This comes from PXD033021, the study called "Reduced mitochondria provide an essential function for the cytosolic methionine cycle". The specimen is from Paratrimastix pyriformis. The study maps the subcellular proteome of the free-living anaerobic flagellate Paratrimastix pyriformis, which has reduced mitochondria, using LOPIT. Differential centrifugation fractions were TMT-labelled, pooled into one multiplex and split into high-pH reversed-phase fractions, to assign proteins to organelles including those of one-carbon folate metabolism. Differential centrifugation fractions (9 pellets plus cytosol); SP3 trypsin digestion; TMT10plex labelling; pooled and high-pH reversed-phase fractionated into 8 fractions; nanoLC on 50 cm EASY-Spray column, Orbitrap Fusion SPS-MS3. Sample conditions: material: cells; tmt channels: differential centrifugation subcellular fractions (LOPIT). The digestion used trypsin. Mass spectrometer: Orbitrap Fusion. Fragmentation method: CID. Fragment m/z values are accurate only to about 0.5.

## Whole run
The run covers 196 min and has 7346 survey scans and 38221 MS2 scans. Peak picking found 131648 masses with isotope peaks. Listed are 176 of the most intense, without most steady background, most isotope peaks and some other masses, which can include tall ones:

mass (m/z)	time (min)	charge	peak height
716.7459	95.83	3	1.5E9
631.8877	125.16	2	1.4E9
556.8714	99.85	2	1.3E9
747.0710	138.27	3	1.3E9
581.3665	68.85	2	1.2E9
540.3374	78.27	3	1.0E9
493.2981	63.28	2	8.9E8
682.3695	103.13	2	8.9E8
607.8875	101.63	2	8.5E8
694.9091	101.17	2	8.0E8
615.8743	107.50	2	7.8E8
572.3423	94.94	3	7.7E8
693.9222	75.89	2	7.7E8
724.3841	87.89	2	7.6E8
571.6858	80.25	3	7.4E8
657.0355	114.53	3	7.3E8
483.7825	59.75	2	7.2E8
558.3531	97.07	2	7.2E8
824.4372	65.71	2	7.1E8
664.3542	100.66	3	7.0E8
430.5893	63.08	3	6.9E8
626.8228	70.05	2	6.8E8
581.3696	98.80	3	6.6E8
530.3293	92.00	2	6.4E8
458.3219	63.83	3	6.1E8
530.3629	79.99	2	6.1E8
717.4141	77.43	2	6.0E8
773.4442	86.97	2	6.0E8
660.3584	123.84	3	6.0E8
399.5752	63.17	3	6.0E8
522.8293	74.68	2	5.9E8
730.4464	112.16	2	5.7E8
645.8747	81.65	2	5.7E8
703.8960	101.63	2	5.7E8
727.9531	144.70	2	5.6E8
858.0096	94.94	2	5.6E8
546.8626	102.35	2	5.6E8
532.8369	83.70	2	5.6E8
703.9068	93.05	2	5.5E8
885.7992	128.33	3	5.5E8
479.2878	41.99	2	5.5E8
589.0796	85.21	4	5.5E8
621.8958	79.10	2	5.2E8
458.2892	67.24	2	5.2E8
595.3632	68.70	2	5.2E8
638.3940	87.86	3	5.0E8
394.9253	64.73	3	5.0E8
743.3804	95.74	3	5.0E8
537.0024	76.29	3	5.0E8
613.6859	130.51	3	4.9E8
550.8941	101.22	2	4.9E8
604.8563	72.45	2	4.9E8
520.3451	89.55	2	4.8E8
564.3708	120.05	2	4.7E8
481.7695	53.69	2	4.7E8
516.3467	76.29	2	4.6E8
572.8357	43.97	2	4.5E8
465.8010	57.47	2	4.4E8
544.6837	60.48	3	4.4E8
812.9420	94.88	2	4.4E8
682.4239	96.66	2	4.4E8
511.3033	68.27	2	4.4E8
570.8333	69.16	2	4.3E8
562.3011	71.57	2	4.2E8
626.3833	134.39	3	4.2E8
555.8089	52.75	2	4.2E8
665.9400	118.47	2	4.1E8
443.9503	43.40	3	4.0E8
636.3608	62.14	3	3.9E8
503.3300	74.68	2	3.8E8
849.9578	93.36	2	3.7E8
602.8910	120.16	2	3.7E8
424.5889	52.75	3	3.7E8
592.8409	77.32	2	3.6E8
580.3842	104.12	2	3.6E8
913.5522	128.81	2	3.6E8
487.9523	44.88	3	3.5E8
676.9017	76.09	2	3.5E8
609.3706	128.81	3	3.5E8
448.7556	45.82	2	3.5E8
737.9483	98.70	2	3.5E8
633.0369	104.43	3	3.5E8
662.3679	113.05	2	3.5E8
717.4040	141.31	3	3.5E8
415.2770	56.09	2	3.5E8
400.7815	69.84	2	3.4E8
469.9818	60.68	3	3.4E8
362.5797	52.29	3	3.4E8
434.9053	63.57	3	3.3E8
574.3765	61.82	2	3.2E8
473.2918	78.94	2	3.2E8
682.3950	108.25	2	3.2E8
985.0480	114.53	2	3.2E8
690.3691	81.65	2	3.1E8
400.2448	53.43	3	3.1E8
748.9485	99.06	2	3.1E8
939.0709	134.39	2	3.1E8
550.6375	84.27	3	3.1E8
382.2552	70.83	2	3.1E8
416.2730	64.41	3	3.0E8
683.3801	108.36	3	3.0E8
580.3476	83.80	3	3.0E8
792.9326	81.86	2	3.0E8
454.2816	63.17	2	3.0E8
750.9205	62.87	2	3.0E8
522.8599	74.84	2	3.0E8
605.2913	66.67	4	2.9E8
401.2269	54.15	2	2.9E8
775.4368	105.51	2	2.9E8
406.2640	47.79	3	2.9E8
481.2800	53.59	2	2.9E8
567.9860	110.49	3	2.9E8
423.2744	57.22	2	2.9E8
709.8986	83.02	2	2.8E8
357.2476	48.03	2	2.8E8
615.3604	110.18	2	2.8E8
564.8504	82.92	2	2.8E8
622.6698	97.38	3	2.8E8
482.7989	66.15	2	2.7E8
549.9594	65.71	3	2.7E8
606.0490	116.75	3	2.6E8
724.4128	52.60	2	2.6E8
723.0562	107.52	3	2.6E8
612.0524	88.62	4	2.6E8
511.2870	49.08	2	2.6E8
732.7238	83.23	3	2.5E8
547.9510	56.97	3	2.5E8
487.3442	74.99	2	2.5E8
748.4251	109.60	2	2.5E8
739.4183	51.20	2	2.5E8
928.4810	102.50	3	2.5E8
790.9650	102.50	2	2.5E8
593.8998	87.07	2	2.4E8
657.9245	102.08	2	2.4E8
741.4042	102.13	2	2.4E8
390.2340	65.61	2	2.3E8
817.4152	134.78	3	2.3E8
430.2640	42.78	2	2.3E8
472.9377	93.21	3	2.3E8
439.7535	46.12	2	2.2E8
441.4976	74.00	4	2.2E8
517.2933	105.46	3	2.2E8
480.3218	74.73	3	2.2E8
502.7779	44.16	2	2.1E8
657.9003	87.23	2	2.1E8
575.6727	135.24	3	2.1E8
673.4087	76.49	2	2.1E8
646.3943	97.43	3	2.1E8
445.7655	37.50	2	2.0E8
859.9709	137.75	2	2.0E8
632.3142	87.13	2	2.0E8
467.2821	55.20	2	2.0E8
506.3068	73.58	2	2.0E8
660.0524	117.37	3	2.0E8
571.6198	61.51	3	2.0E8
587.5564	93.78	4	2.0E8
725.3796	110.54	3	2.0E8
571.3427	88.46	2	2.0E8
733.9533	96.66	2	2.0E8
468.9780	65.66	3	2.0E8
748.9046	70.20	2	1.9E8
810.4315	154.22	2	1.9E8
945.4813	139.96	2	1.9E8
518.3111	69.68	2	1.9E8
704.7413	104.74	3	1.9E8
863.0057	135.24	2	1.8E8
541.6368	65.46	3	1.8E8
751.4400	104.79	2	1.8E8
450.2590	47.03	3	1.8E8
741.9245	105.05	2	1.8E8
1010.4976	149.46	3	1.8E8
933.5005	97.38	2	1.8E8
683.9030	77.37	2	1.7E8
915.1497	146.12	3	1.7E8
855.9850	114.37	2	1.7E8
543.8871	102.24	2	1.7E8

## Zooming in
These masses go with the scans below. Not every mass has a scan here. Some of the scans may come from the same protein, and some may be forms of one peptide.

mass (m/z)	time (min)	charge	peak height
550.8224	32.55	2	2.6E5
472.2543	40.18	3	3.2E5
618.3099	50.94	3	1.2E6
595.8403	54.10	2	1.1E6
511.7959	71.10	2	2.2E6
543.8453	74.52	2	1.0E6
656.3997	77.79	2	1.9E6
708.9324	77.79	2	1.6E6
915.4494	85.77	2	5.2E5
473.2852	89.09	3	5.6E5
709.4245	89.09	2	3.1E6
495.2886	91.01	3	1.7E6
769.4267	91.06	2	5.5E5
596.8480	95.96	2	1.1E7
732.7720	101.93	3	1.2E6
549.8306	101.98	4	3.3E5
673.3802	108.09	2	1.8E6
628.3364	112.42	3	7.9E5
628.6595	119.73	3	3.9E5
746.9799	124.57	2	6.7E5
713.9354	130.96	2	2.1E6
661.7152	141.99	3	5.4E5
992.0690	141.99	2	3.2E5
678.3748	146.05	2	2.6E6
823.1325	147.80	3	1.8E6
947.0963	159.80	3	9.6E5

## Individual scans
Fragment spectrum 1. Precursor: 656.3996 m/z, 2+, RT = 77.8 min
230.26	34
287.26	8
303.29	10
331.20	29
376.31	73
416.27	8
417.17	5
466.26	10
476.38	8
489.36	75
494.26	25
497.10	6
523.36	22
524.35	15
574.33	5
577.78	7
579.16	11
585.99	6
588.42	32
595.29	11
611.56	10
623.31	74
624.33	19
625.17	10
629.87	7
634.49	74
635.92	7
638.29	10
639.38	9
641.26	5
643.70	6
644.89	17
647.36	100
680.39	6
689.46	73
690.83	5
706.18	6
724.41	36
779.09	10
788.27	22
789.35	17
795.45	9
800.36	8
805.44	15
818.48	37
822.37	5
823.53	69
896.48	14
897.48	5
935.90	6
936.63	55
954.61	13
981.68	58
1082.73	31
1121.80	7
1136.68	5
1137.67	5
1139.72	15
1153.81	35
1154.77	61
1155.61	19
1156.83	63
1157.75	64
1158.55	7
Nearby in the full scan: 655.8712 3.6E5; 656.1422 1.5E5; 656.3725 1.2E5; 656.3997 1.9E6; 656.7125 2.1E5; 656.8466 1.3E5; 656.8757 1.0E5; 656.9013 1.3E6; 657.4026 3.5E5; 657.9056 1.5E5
Peak annotations: 647.36 precursor-H2O^2+; 489.36 y2; 623.31 b3; 689.46 y4; 376.31 y1; 823.53 b5; 981.68 y6; 936.63 b6; 818.48 y5; 724.41 b4; 588.42 y3; 331.20 b1; 494.26 b2; 624.33 b3 isotope; 805.44 b5-H2O; 595.29 a3; 303.29 a1; 466.26 a2; 795.45 a5; 476.38 b2-H2O
Proposed peptide: (+229.16)-TYETVIK(+229.16) (0.99)
Source protein: Hydrocephalus-inducing protein (PAPYR_1599, A0ABQ8UU02)

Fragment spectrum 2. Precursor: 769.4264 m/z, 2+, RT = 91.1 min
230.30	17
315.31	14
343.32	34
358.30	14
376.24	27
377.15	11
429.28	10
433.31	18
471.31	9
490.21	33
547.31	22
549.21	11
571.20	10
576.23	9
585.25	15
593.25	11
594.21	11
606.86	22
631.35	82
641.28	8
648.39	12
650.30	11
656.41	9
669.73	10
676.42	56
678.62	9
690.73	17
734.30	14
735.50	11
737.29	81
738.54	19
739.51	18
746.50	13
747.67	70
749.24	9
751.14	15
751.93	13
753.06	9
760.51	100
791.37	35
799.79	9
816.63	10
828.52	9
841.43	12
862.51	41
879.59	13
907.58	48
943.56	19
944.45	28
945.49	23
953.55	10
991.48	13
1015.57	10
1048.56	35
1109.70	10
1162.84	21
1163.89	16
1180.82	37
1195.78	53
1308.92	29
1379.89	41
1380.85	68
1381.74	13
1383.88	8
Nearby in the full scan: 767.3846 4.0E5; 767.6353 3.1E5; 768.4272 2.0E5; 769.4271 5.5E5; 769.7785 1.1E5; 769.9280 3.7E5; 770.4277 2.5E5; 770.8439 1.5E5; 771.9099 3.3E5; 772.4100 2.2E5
Peak annotations: 760.51 precursor-H2O^2+; 631.35 y4; 747.67 b5; 676.42 b4; 1195.78 y9; 907.58 b6; 862.51 y6; 1048.56 y8; 791.37 y5; 343.32 b1; 490.21 b2; 376.24 y1; 547.31 b3; 433.31 y2; 358.30 y1-H2O; 315.31 a1; 991.48 y7; 648.39 a4
Proposed peptide: (+229.16)-LFGEAC(+57.02)PTGK(+229.16) (0.99)
Source protein: D-serine dehydratase (PAPYR_1304, A0ABQ8UX33)

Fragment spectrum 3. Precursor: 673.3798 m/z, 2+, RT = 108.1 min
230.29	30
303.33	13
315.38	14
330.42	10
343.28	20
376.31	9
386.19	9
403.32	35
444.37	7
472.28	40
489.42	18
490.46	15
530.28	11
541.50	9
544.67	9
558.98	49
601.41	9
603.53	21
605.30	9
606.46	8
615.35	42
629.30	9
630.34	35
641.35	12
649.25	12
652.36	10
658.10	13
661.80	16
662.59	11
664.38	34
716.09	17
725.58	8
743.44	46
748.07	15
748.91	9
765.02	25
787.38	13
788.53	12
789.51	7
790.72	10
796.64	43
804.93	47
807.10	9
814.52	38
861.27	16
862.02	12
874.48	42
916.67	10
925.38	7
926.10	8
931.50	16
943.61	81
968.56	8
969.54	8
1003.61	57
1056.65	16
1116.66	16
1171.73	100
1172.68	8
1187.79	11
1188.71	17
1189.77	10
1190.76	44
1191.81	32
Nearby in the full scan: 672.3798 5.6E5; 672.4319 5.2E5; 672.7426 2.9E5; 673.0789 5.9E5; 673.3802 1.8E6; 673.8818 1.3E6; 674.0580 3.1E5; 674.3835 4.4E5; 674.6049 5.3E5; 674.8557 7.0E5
Peak annotations: 1171.73 b9; 943.61 b7; 1003.61 y9; 743.44 b5; 874.48 y8; 472.28 b2; 814.52 b6; 630.34 b4; 403.32 y3; 664.38 precursor-H2O^2+; 603.53 y5; 343.28 b1; 1056.65 b8; 315.38 a1; 787.38 y7; 541.50 b3-H2O; 386.19 y3-NH3; 725.58 b5-H2O; 1172.68 b9 isotope; 444.37 a2; 925.38 b7-H2O
Proposed peptide: (+229.16)-IESAIAELDR (0.99)
Source protein: Structural maintenance of chromosomes protein (PAPYR_5151, A0ABQ8UIM5)

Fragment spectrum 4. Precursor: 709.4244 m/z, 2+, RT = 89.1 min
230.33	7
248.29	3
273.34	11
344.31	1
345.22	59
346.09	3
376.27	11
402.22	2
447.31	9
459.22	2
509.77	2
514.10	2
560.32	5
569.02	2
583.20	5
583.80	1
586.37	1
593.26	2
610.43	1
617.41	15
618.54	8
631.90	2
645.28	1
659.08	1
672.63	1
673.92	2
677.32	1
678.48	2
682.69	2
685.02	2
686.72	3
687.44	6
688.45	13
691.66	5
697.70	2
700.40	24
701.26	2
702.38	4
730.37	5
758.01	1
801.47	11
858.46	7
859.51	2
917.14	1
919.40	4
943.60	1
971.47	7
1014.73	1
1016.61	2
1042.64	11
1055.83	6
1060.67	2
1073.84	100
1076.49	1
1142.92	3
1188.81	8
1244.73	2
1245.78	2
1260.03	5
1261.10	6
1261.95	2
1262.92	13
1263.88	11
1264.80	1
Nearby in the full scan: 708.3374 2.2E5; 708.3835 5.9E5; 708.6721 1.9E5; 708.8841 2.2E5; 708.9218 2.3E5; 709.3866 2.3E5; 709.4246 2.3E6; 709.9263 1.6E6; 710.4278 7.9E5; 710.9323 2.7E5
Peak annotations: 1073.84 y10; 345.22 b1; 700.40 precursor-H2O^2+; 617.41 y4; 688.45 y5; 1042.64 b10; 801.47 b7 or y6; 376.27 y1; 447.31 y2; 858.46 b8; 971.47 b9; 730.37 b6; 702.38 a6; 1016.61 y9; 459.22 b3; 859.51 b8 isotope
Proposed peptide: (+229.16)-N(+0.98)GGTGIAGLAK(+229.16) (0.99)
Source protein: Nucleolar protein 11 C-terminal domain-containing protein (PAPYR_7972, A0ABQ8UBL1)

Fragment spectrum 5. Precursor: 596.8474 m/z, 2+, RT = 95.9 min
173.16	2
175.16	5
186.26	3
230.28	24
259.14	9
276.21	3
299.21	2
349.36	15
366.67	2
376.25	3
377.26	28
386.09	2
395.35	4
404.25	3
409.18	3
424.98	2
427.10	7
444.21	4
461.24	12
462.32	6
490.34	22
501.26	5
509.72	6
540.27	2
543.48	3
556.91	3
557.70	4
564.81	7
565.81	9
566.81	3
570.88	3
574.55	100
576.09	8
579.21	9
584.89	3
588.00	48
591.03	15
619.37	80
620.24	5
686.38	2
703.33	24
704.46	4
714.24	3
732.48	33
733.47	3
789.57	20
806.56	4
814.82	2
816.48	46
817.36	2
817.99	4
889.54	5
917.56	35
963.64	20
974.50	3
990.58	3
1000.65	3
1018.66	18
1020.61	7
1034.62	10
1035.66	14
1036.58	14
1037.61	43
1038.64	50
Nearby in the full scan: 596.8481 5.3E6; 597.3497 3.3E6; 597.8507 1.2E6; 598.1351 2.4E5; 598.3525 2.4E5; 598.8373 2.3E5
Peak annotations: 574.55 y5; 619.37 b3; 588.00 precursor-H2O^2+; 816.48 y7; 917.56 b6; 732.48 b4; 377.26 b1; 703.33 y6; 490.34 b2; 789.57 b5; 1018.66 b7; 349.36 a1; 461.24 y4; 259.14 y2-NH3; 620.24 b3 isotope; 889.54 a6; 175.16 y1; 444.21 y4-NH3; 1000.65 b7-H2O; 733.47 b4 isotope; 276.21 y2; 404.25 y3; 990.58 a7; 817.36 y7 isotope; 686.38 y6-NH3
Proposed peptide: (+229.16)-FLELGQTR (0.99)
Source protein: Nucleolar protein 11 C-terminal domain-containing protein (PAPYR_7972, A0ABQ8UBL1)

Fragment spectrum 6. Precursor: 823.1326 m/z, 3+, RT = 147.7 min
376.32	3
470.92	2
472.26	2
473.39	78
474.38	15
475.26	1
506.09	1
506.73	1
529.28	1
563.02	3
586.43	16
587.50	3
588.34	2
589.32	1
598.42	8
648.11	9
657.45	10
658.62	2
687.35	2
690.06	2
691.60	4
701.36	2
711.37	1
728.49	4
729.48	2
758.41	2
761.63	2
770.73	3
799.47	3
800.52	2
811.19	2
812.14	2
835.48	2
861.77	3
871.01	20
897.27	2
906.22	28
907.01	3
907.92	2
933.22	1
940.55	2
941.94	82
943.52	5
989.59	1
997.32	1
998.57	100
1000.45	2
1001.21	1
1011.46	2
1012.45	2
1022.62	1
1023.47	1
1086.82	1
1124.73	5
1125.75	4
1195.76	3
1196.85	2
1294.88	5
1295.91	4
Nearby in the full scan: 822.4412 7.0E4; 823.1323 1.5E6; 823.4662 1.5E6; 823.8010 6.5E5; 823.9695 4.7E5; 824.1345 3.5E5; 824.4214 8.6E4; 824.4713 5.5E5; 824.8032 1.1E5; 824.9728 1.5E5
Peak annotations: 941.94 b18^2+; 473.39 y2; 906.22 b17^2+; 586.43 y3; 474.38 y2 isotope; 657.45 y4; 648.11 b11^2+; 598.42 b10^2+; 1124.73 b9; 1294.88 b11; 728.49 y5; 1295.91 b11 isotope; 691.60 b12^2+; 1125.75 b9 isotope; 799.47 y6; 770.73 b14^2+; 376.32 y1; 1195.76 b10; 658.62 y4 isotope; 800.52 y6 isotope; 940.55 b7; 1196.85 b10 isotope; 729.48 y5 isotope
Proposed peptide: (+229.16)-DPDQALAALAVSGTEAAALPK(+229.16) (0.99)
Source protein: U4/U6 small nuclear ribonucleoprotein Prp4 (PAPYR_13275, A0ABQ8U0H8)

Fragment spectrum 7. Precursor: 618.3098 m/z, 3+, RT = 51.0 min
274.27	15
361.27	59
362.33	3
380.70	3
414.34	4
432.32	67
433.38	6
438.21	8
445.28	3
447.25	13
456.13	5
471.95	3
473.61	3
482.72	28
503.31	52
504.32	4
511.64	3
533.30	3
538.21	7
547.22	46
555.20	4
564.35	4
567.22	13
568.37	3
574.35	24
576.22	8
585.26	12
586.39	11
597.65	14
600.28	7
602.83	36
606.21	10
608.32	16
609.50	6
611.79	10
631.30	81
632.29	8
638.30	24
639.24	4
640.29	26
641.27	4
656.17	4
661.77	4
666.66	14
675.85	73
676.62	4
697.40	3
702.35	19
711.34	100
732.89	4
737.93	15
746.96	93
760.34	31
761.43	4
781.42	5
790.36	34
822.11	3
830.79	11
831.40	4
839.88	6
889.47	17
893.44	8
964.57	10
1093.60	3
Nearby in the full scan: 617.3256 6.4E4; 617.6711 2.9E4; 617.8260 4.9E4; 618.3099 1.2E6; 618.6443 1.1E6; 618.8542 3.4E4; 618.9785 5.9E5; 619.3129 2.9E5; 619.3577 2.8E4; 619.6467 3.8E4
Peak annotations: -
Proposed peptide: no peptide assigned

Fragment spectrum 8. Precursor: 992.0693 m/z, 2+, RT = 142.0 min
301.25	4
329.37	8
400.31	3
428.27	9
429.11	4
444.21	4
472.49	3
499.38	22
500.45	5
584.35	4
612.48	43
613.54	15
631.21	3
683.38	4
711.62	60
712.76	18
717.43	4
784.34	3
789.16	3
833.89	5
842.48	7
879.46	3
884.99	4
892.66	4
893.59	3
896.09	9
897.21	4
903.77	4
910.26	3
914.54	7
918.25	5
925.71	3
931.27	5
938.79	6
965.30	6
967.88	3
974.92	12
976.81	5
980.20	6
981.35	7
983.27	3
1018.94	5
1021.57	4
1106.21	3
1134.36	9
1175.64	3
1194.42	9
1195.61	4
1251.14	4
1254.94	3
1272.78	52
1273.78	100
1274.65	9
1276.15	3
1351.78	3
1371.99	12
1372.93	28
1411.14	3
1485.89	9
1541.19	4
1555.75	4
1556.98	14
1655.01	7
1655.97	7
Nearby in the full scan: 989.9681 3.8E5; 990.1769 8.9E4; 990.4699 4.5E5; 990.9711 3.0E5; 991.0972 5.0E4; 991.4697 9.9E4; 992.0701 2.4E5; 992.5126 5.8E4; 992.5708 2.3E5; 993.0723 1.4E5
Peak annotations: 711.62 b5; 1272.78 y11; 612.48 b4; 499.38 b3; 712.76 b5 isotope; 613.54 b4 isotope; 1371.99 y12; 428.27 b2; 329.37 b1; 1655.97 y15 isotope; 1655.01 y15; 500.45 b3 isotope; 301.25 a1; 1175.64 y10; 983.27 precursor-H2O^2+
Proposed peptide: (+229.16)-VVAIVPPC(+57.02)VVFEAPTR (0.99)
Source protein: Tetratricopeptide repeat protein 29 (PAPYR_2413, A0ABQ8UUD7)

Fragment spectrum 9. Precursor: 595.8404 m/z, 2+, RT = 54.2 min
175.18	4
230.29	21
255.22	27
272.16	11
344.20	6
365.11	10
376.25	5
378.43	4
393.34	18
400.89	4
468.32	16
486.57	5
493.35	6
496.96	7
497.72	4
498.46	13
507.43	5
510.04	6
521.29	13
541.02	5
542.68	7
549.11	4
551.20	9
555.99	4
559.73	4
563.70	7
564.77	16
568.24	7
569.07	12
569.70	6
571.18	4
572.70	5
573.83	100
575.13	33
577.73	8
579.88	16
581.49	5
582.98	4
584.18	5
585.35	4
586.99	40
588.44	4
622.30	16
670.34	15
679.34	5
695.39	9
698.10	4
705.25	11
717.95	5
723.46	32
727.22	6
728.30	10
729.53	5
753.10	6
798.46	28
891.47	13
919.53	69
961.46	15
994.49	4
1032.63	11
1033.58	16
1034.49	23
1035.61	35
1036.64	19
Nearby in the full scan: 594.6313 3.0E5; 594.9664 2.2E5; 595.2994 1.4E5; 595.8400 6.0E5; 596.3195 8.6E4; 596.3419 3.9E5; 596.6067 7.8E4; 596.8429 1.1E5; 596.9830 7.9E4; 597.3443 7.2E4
Peak annotations: 919.53 b6; 586.99 precursor-H2O^2+; 723.46 b4; 798.46 y7; 255.22 y2-NH3; 393.34 b1; 468.32 y4; 622.30 b3; 670.34 y6; 521.29 b2; 272.16 y2; 365.11 a1; 695.39 a4; 493.35 a2; 175.18 y1
Proposed peptide: (+229.16)-YQTTPVPR (0.99)
Source protein: Nitroreductase family protein (PAPYR_8717, A0ABQ8UFL9)

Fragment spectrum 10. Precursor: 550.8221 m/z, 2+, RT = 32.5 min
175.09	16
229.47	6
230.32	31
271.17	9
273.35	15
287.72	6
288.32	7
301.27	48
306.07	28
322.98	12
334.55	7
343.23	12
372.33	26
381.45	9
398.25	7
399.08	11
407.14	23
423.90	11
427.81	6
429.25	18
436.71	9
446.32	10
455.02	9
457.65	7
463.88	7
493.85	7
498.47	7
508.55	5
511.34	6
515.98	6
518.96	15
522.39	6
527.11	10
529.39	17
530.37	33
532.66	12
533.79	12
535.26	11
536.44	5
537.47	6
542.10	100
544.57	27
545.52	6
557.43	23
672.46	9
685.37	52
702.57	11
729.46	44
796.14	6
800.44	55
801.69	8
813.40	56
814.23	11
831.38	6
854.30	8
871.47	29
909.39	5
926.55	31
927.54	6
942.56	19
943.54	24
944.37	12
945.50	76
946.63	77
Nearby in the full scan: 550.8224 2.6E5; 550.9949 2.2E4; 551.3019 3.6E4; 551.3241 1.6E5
Peak annotations: 542.10 precursor-H2O^2+; 813.40 b6; 800.44 y7; 685.37 b5; 301.27 b1; 729.46 y6; 926.55 b7; 372.33 b2; 557.43 b4; 429.25 b3; 529.39 a4; 175.09 y1; 814.23 b6 isotope; 271.17 y2-NH3; 672.46 y5; 288.32 y2; 398.25 y3-H2O; 927.54 b7 isotope
Proposed peptide: (+229.16)-AAGQQQIR (0.99)
Source protein: Structural maintenance of chromosomes protein (PAPYR_5151, A0ABQ8UIM5)

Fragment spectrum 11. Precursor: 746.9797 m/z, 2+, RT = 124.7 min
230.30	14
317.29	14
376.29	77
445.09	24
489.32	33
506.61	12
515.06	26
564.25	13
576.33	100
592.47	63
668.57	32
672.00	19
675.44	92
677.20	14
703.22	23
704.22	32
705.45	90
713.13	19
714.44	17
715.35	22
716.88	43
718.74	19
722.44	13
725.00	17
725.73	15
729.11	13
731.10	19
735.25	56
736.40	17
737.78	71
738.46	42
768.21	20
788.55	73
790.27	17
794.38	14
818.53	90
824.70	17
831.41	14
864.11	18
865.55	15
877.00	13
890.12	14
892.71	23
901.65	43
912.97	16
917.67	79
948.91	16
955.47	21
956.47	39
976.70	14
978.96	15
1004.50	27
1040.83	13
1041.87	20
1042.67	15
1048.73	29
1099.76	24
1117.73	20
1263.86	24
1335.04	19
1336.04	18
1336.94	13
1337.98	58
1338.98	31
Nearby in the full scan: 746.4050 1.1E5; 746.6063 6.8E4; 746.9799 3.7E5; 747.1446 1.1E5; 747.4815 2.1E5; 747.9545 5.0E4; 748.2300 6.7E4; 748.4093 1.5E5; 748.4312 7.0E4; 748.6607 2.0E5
Peak annotations: 576.33 y3; 675.44 y4; 705.45 b4; 818.53 b5; 917.67 b6; 376.29 y1; 788.55 y5; 737.78 precursor-H2O^2+; 592.47 b3; 901.65 y6; 489.32 y2; 1048.73 y7; 1004.50 b7; 1099.76 b8-H2O; 1117.73 b8; 317.29 b1; 564.25 a3
Proposed peptide: (+229.16)-SQFLIVSLK(+229.16) (0.99)
Source protein: Structural maintenance of chromosomes protein (PAPYR_5151, A0ABQ8UIM5)

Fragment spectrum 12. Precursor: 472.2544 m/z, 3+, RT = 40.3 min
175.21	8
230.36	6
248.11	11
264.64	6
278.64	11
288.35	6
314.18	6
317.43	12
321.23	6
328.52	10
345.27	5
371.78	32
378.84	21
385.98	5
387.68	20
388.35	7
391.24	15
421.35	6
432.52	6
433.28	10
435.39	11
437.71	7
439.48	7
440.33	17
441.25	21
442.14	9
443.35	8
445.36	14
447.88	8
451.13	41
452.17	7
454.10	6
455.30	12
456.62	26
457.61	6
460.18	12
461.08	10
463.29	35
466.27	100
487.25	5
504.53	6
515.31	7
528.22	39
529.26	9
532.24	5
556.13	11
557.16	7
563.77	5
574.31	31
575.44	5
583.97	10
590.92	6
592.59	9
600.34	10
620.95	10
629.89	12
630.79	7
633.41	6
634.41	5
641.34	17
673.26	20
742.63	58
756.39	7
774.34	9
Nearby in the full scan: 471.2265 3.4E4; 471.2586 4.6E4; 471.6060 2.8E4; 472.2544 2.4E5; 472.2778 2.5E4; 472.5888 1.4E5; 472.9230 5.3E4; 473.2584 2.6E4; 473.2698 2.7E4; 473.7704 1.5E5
Peak annotations: 466.27 precursor-H2O^3+; 528.22 y4; 371.78 y6^2+; 574.31 b3; 378.84 b5-H2O^2+; 441.25 y3; 673.26 b4; 387.68 b5^2+; 641.34 y5; 445.36 a2; 455.30 b2-H2O; 435.39 b6-H2O^2+; 620.95 b9^2+; 529.26 y4 isotope; 774.34 b5; 175.21 y1; 756.39 b5-H2O; 421.35 y7^2+; 264.64 y4^2+; 321.23 y5^2+; 575.44 b3 isotope; 345.27 b1
Proposed peptide: (+229.16)-DQTVTLSHER (0.99)
Source protein: Tuftelin-interacting protein 11 (PAPYR_3200, A0ABQ8UQ14)

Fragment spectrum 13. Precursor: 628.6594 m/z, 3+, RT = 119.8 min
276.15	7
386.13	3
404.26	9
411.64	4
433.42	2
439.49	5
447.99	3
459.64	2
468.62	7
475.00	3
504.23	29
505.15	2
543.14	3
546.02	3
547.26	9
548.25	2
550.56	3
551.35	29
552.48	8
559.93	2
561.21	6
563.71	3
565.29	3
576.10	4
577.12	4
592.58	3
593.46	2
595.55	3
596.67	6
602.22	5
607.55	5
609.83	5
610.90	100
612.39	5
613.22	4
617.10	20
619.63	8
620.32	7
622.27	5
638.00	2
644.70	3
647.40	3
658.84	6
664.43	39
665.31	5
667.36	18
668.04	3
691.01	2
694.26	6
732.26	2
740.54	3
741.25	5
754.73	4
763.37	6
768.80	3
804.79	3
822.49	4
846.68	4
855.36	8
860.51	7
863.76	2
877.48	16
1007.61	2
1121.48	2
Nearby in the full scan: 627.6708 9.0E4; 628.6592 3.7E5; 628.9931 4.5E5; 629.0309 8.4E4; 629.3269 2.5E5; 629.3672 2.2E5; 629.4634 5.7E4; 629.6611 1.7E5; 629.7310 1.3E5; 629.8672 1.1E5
Peak annotations: 610.90 b9^2+; 664.43 y5; 504.23 b7^2+; 551.35 y4; 667.36 b10^2+; 877.48 y7; 404.26 y3; 547.26 b3; 855.36 b13^2+; 552.48 y4 isotope; 276.15 y2; 694.26 b4; 665.31 y5 isotope; 822.49 b5; 1007.61 b7; 1121.48 b8; 548.25 b3 isotope
Proposed peptide: (+229.16)-EGMFQNANVLFQTR (0.99)
Source protein: Structural maintenance of chromosomes protein (PAPYR_5151, A0ABQ8UIM5)

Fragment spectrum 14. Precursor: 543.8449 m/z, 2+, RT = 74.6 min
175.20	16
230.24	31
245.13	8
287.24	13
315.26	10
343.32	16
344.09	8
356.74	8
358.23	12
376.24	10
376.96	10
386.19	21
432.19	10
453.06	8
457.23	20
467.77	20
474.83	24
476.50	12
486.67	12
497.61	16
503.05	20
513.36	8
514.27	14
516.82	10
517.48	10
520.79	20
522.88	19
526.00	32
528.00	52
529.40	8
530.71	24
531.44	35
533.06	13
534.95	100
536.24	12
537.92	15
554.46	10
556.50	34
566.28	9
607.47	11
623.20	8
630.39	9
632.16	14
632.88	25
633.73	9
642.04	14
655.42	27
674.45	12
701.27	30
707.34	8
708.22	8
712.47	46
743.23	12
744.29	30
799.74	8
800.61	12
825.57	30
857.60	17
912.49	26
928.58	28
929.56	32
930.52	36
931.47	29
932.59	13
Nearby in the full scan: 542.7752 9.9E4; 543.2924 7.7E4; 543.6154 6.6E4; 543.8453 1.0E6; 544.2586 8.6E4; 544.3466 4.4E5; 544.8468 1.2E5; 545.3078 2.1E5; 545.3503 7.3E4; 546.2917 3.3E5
Peak annotations: 534.95 precursor-H2O^2+; 712.47 b6; 531.44 y5; 556.50 b4; 701.27 y7; 825.57 b7; 655.42 b5; 912.49 b8; 386.19 b2; 457.23 b3; 175.20 y1; 514.27 y5-NH3; 287.24 b1; 800.61 y8; 358.23 a2 or y3-NH3; 432.19 y4; 630.39 y6; 245.13 y2-NH3; 513.36 y5-H2O
Proposed peptide: (+229.16)-GVAVVGISR (0.99)
Source protein: Tetratricopeptide repeat protein 29 (PAPYR_2413, A0ABQ8UUD7)

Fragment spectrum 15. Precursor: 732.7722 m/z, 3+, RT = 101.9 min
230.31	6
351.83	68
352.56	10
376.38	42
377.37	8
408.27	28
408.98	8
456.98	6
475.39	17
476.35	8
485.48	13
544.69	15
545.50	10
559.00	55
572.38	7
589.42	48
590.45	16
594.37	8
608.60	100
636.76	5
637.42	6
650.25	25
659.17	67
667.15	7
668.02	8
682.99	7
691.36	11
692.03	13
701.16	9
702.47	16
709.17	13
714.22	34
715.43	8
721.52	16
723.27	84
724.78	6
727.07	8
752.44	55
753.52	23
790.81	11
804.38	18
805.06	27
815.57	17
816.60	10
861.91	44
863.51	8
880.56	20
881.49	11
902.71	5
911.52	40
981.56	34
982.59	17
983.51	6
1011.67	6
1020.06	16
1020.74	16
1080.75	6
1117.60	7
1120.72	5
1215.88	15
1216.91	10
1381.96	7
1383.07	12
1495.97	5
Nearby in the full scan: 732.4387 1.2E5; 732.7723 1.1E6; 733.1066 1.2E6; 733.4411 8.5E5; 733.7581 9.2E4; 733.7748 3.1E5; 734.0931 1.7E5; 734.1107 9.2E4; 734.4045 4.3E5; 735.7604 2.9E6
Peak annotations: 608.60 b7^2+; 723.27 b9^2+; 351.83 b2^2+; 659.17 b8^2+; 559.00 b6^2+; 752.44 y4; 589.42 y3; 861.91 b11^2+; 376.38 y1; 911.52 b12^2+; 714.22 b9-H2O^2+; 981.56 y6; 408.27 b3^2+; 753.52 y4 isotope; 880.56 y5; 804.38 b10^2+; 475.39 y2; 815.57 b3; 982.59 y6 isotope; 702.47 b2; 590.45 y3 isotope; 1215.88 b7; 485.48 b5^2+; 691.36 y10^2+; 881.49 y5 isotope; 816.60 b3 isotope; 1216.91 b7 isotope; 727.07 precursor-H2O^3+; 863.51 y5-NH3; 377.37 y1 isotope; 1381.96 y10; 572.38 y3-NH3; 1080.75 y7; 456.98 b4^2+
Proposed peptide: (+229.16)-K(+229.16)DIPGFVTQYNVK(+229.16) (0.99)
Source protein: Phosphatidylserine decarboxylase proenzyme 3 (PAPYR_10209, A0ABQ8UDQ2)

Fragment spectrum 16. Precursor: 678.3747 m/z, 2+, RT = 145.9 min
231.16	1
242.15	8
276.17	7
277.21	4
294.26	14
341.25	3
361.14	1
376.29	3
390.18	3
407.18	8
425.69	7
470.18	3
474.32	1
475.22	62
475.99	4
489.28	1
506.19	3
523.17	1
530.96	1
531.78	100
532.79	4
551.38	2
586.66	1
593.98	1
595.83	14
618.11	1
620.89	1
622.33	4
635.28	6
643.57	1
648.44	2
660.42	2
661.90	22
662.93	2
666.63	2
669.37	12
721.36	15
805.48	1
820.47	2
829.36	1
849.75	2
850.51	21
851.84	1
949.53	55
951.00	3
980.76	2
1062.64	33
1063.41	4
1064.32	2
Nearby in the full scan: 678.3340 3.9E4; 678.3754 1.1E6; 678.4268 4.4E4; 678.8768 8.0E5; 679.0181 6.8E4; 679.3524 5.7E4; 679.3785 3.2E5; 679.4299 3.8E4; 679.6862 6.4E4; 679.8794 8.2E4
Peak annotations: 949.53 b7; 1062.64 b8; 850.51 b6; 721.36 b5; 294.26 y2; 669.37 precursor-H2O^2+; 407.18 y3; 276.17 y2-H2O; 635.28 y5; 622.33 b4; 506.19 y4; 390.18 y3-NH3; 551.38 b3
Proposed peptide: (+229.16)-TGYAVEVLQF (0.99)
Source protein: Nucleolar protein 11 C-terminal domain-containing protein (PAPYR_7972, A0ABQ8UBL1)

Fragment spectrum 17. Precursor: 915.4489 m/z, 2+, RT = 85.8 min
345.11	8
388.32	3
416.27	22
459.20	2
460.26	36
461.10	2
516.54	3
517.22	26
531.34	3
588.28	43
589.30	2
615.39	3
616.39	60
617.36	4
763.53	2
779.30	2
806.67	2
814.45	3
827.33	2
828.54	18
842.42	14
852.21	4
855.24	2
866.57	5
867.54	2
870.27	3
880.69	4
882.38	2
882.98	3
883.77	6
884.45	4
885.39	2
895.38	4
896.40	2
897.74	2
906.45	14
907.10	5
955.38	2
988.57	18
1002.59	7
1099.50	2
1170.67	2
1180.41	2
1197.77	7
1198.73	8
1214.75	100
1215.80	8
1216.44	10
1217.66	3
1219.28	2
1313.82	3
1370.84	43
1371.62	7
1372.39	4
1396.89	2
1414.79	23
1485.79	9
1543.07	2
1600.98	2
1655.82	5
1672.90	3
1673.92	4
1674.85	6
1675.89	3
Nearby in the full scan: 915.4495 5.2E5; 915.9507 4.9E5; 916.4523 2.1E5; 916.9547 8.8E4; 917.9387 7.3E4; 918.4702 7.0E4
Peak annotations: 1214.75 y10; 616.39 b4; 1370.84 y12; 588.28 a4; 460.26 b2; 517.22 b3; 1414.79 b11; 416.27 y3; 988.57 y8; 828.54 y7; 842.42 b6; 906.45 precursor-H2O^2+; 1485.79 y13; 1198.73 b9; 1215.80 y10 isotope; 345.11 b1; 1002.59 b7; 1197.77 y10-NH3; 1655.82 b13; 617.36 b4 isotope; 531.34 y4; 615.39 y5-NH3; 814.45 a6; 1313.82 y11; 461.10 b2 isotope
Proposed peptide: (+229.16)-DDGVPEC(+57.02)PVTDQLR (0.99)
Source protein: Short-chain dehydrogenase (PAPYR_3880, A0ABQ8UTU4)

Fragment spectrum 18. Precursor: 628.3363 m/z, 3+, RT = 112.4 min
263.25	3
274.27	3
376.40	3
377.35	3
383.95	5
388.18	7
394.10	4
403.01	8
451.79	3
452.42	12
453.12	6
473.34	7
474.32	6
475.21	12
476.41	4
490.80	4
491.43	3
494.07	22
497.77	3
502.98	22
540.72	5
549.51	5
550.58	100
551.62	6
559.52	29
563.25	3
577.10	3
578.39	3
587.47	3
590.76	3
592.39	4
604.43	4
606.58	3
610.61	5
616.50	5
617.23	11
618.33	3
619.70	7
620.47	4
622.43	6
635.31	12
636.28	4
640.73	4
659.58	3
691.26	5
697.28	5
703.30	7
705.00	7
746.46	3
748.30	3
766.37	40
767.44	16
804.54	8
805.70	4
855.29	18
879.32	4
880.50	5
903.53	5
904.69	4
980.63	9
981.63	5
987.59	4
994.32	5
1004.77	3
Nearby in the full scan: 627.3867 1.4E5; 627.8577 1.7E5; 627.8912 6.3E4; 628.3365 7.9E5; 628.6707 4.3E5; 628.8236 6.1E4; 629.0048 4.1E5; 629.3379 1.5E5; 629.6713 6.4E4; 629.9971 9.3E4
Peak annotations: 550.58 b9-H2O^2+; 766.37 y6; 559.52 b9^2+; 494.07 b8-H2O^2+; 502.98 b8^2+; 855.29 b14^2+; 767.44 y6 isotope; 475.21 y4; 452.42 b7^2+; 635.31 y5; 617.23 y5-H2O; 980.63 y8; 804.54 b6; 403.01 b6^2+; 388.18 y3; 903.53 b7; 981.63 y8 isotope; 879.32 y7; 490.80 y8^2+; 805.70 b6 isotope; 904.69 b7 isotope; 636.28 y5 isotope; 274.27 y2
Proposed peptide: (+229.16)-ATTSTLVTIMC(+57.02)SNVR (0.99)
Source protein: Zymogen granule membrane glycoprotein (PAPYR_1452, A0ABQ8UT05)

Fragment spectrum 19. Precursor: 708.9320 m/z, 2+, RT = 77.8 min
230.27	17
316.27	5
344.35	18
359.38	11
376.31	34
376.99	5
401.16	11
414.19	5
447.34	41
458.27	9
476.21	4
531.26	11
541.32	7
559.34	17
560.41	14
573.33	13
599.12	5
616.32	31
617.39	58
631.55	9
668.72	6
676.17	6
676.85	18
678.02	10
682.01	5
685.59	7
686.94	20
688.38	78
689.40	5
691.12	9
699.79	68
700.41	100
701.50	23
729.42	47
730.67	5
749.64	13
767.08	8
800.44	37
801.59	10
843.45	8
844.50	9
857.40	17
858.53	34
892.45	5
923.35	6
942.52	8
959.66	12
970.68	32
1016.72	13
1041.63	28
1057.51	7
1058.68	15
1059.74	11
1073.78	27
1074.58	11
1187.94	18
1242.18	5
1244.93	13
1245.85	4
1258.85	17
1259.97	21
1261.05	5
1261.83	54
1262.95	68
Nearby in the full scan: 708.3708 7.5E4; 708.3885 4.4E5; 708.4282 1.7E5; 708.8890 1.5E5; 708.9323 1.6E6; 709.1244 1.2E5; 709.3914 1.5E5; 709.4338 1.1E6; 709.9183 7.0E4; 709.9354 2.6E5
Relative to scan 4, the neutral mass is about 0.98 Da lighter. The peaks in common include scan 4's y1, y2, y4, y5, y9 and y10.
Peak annotations: 700.41 precursor-H2O^2+; 688.38 y5; 617.39 y4; 729.42 b6; 447.34 y2; 800.44 b7; 858.53 y7; 376.31 y1; 970.68 b9; 616.32 b5; 1041.63 b10; 1073.78 y10; 344.35 b1; 559.34 b4; 857.40 b8; 560.41 y3; 1016.72 y9; 959.66 y8; 531.26 a4; 401.16 b2; 1074.58 y10 isotope; 801.59 y6; 458.27 b3; 942.52 y8-NH3 or a9; 541.32 b4-H2O; 689.40 y5 isotope; 316.27 a1
Proposed peptide: (+229.16)-NGGTGIAGLAK(+229.16) (0.99)
Source protein: Nucleolar protein 11 C-terminal domain-containing protein (PAPYR_7972, A0ABQ8UBL1)

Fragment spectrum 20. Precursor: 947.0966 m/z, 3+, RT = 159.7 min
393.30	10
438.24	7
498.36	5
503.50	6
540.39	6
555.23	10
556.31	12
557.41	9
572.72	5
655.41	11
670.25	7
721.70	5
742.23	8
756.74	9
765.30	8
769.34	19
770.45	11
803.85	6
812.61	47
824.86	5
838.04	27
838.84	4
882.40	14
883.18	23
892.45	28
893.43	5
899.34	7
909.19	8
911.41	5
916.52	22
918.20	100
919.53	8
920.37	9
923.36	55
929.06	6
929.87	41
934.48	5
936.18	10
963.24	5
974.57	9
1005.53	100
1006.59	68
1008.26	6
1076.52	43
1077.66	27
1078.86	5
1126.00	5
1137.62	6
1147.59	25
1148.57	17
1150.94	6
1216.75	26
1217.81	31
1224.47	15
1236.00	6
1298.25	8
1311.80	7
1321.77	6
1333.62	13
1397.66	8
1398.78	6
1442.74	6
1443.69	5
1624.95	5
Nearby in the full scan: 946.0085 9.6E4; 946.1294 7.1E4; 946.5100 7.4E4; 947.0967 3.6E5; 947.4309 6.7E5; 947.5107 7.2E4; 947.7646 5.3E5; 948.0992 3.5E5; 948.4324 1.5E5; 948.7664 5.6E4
Peak annotations: 918.20 y15^2+; 1005.53 b6; 1006.59 b6 isotope; 812.61 y13^2+; 1076.52 y8; 892.45 b5; 1077.66 y8 isotope; 838.04 b12-H2O^2+; 1216.75 b8; 1147.59 y9; 916.52 y7; 769.34 y6; 1148.57 y9 isotope; 1224.47 b18^2+; 882.40 b13^2+; 655.41 y5; 770.45 y6 isotope; 393.30 y3; 974.57 y16^2+; 765.30 b11^2+; 1397.66 y11; 1398.78 y11 isotope; 540.39 y4; 1442.74 b10; 1443.69 b10 isotope; 893.43 b5 isotope
Proposed peptide: (+229.16)-LEEC(+57.02)MLPNPESYAC(+57.02)FNDFFAR (0.99)
Source protein: Phosphatidylserine decarboxylase proenzyme 3 (PAPYR_10209, A0ABQ8UDQ2)

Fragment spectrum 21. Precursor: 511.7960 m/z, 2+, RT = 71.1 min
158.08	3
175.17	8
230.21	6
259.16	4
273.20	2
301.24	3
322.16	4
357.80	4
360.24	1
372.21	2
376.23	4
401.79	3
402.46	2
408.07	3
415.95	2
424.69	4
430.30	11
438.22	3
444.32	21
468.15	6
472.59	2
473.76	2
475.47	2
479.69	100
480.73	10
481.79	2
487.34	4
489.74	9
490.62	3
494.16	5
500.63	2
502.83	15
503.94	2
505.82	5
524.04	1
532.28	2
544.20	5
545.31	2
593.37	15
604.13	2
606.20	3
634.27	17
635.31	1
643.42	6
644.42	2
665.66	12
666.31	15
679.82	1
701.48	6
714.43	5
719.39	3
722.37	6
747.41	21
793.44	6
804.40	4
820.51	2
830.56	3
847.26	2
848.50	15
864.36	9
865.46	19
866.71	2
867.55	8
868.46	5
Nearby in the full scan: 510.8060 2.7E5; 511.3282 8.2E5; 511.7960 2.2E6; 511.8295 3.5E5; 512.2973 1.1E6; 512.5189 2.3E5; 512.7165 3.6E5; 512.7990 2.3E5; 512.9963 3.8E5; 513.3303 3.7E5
Peak annotations: 747.41 b5; 634.27 b4; 502.83 precursor-H2O^2+; 848.50 b6; 593.37 y5; 430.30 b2; 175.17 y1; 722.37 y6; 487.34 b3; 259.16 y2-NH3; 830.56 b6-H2O; 301.24 b1; 158.08 y1-NH3; 635.31 b4 isotope
Proposed peptide: (+229.16)-AEGFLTR (0.99)
Source protein: D-serine dehydratase (PAPYR_1304, A0ABQ8UX33)

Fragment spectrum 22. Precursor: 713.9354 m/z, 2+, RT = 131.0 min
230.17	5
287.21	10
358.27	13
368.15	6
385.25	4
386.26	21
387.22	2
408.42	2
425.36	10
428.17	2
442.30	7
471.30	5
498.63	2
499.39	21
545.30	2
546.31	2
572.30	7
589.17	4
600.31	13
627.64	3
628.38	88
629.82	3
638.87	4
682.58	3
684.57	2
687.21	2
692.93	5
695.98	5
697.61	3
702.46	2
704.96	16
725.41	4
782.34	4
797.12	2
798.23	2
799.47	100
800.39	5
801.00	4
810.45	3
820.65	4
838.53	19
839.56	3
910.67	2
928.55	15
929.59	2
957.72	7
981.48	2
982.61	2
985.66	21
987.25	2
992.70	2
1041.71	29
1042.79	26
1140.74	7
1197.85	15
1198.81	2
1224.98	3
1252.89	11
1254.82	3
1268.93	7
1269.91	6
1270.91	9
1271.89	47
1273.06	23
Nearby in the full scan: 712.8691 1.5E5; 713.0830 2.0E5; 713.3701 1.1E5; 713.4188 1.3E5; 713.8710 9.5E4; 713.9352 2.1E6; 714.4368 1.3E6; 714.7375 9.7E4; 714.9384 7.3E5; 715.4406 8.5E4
Peak annotations: 799.47 y7; 628.38 b4; 1041.71 y9; 499.39 b3; 386.26 b2; 985.66 b7; 838.53 b6; 704.96 precursor-H2O^2+; 928.55 y8; 600.31 a4; 358.27 a2; 1252.89 b10; 287.21 b1; 425.36 y4-NH3; 572.30 y5-NH3; 442.30 y4; 1140.74 y10; 957.72 a7; 800.39 y7 isotope; 471.30 a3; 820.65 b6-H2O; 385.25 y3; 725.41 b5; 839.56 b6 isotope; 387.22 b2 isotope; 910.67 y8-H2O; 702.46 y6; 929.59 y8 isotope
Proposed peptide: (+229.16)-GVLEPLFGPIR (0.99)
Source protein: Tuftelin-interacting protein 11 (PAPYR_3200, A0ABQ8UQ14)

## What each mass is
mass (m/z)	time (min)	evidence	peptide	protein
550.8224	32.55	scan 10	(+229.16)-AAGQQQIR	Structural maintenance of chromosomes protein (A0ABQ8UIM5)
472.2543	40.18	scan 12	(+229.16)-DQTVTLSHER	Tuftelin-interacting protein 11 (A0ABQ8UQ14)
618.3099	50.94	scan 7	no label	-
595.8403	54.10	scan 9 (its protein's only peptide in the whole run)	(+229.16)-YQTTPVPR	Nitroreductase family protein (A0ABQ8UFL9) (rests on one peptide)
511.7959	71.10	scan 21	(+229.16)-AEGFLTR	D-serine dehydratase (A0ABQ8UX33)
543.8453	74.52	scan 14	(+229.16)-GVAVVGISR	Tetratricopeptide repeat protein 29 (A0ABQ8UUD7)
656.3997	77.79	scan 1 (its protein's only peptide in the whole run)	(+229.16)-TYETVIK(+229.16)	Hydrocephalus-inducing protein (A0ABQ8UU02) (rests on one peptide)
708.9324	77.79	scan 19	(+229.16)-NGGTGIAGLAK(+229.16)	Nucleolar protein 11 C-terminal domain-containing protein (A0ABQ8UBL1)
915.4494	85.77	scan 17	(+229.16)-DDGVPEC(+57.02)PVTDQLR	Short-chain dehydrogenase (A0ABQ8UTU4)
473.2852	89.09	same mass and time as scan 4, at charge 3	(+229.16)-N(+0.98)GGTGIAGLAK(+229.16)	Nucleolar protein 11 C-terminal domain-containing protein (A0ABQ8UBL1)
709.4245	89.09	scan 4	(+229.16)-N(+0.98)GGTGIAGLAK(+229.16)	Nucleolar protein 11 C-terminal domain-containing protein (A0ABQ8UBL1)
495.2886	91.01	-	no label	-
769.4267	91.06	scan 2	(+229.16)-LFGEAC(+57.02)PTGK(+229.16)	D-serine dehydratase (A0ABQ8UX33)
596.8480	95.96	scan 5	(+229.16)-FLELGQTR	Nucleolar protein 11 C-terminal domain-containing protein (A0ABQ8UBL1)
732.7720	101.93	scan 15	(+229.16)-K(+229.16)DIPGFVTQYNVK(+229.16)	Phosphatidylserine decarboxylase proenzyme 3 (A0ABQ8UDQ2)
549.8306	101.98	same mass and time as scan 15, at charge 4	(+229.16)-K(+229.16)DIPGFVTQYNVK(+229.16)	Phosphatidylserine decarboxylase proenzyme 3 (A0ABQ8UDQ2)
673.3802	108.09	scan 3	(+229.16)-IESAIAELDR	Structural maintenance of chromosomes protein (A0ABQ8UIM5)
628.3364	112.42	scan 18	(+229.16)-ATTSTLVTIMC(+57.02)SNVR	Zymogen granule membrane glycoprotein (A0ABQ8UT05)
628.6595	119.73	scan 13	(+229.16)-EGMFQNANVLFQTR	Structural maintenance of chromosomes protein (A0ABQ8UIM5)
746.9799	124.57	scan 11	(+229.16)-SQFLIVSLK(+229.16)	Structural maintenance of chromosomes protein (A0ABQ8UIM5)
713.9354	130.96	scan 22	(+229.16)-GVLEPLFGPIR	Tuftelin-interacting protein 11 (A0ABQ8UQ14)
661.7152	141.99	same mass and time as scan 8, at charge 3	(+229.16)-VVAIVPPC(+57.02)VVFEAPTR	Tetratricopeptide repeat protein 29 (A0ABQ8UUD7)
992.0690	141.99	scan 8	(+229.16)-VVAIVPPC(+57.02)VVFEAPTR	Tetratricopeptide repeat protein 29 (A0ABQ8UUD7)
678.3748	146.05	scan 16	(+229.16)-TGYAVEVLQF	Nucleolar protein 11 C-terminal domain-containing protein (A0ABQ8UBL1)
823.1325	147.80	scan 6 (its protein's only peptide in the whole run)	(+229.16)-DPDQALAALAVSGTEAAALPK(+229.16)	U4/U6 small nuclear ribonucleoprotein Prp4 (A0ABQ8U0H8) (rests on one peptide)
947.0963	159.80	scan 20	(+229.16)-LEEC(+57.02)MLPNPESYAC(+57.02)FNDFFAR	Phosphatidylserine decarboxylase proenzyme 3 (A0ABQ8UDQ2)

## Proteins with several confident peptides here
- Scans 2 and 21: 2 peptides of D-serine dehydratase (PAPYR_1304, A0ABQ8UX33). These scans cover residues 21-30 and 392-398 of its 452 residues.
- Scans 3, 10, 11 and 13: 4 peptides of Structural maintenance of chromosomes protein (PAPYR_5151, A0ABQ8UIM5). These scans cover residues 368-375, 1166-1175 and 1328-1350 of its 1541 residues.
- Scans 4, 5, 16 and 19: 3 peptides of Nucleolar protein 11 C-terminal domain-containing protein (PAPYR_7972, A0ABQ8UBL1). These scans cover residues 225-232, 331-341 and 358-367 of its 367 residues.
- Scans 8 and 14: 2 peptides of Tetratricopeptide repeat protein 29 (PAPYR_2413, A0ABQ8UUD7). These scans cover residues 1224-1232 and 1251-1266 of its 1442 residues.
- Scans 12 and 22: 2 peptides of Tuftelin-interacting protein 11 (PAPYR_3200, A0ABQ8UQ14). These scans cover residues 292-301 and 656-666 of its 813 residues.
- Scans 15 and 20: 2 peptides of Phosphatidylserine decarboxylase proenzyme 3 (PAPYR_10209, A0ABQ8UDQ2). These scans cover residues 119-152 of its 193 residues.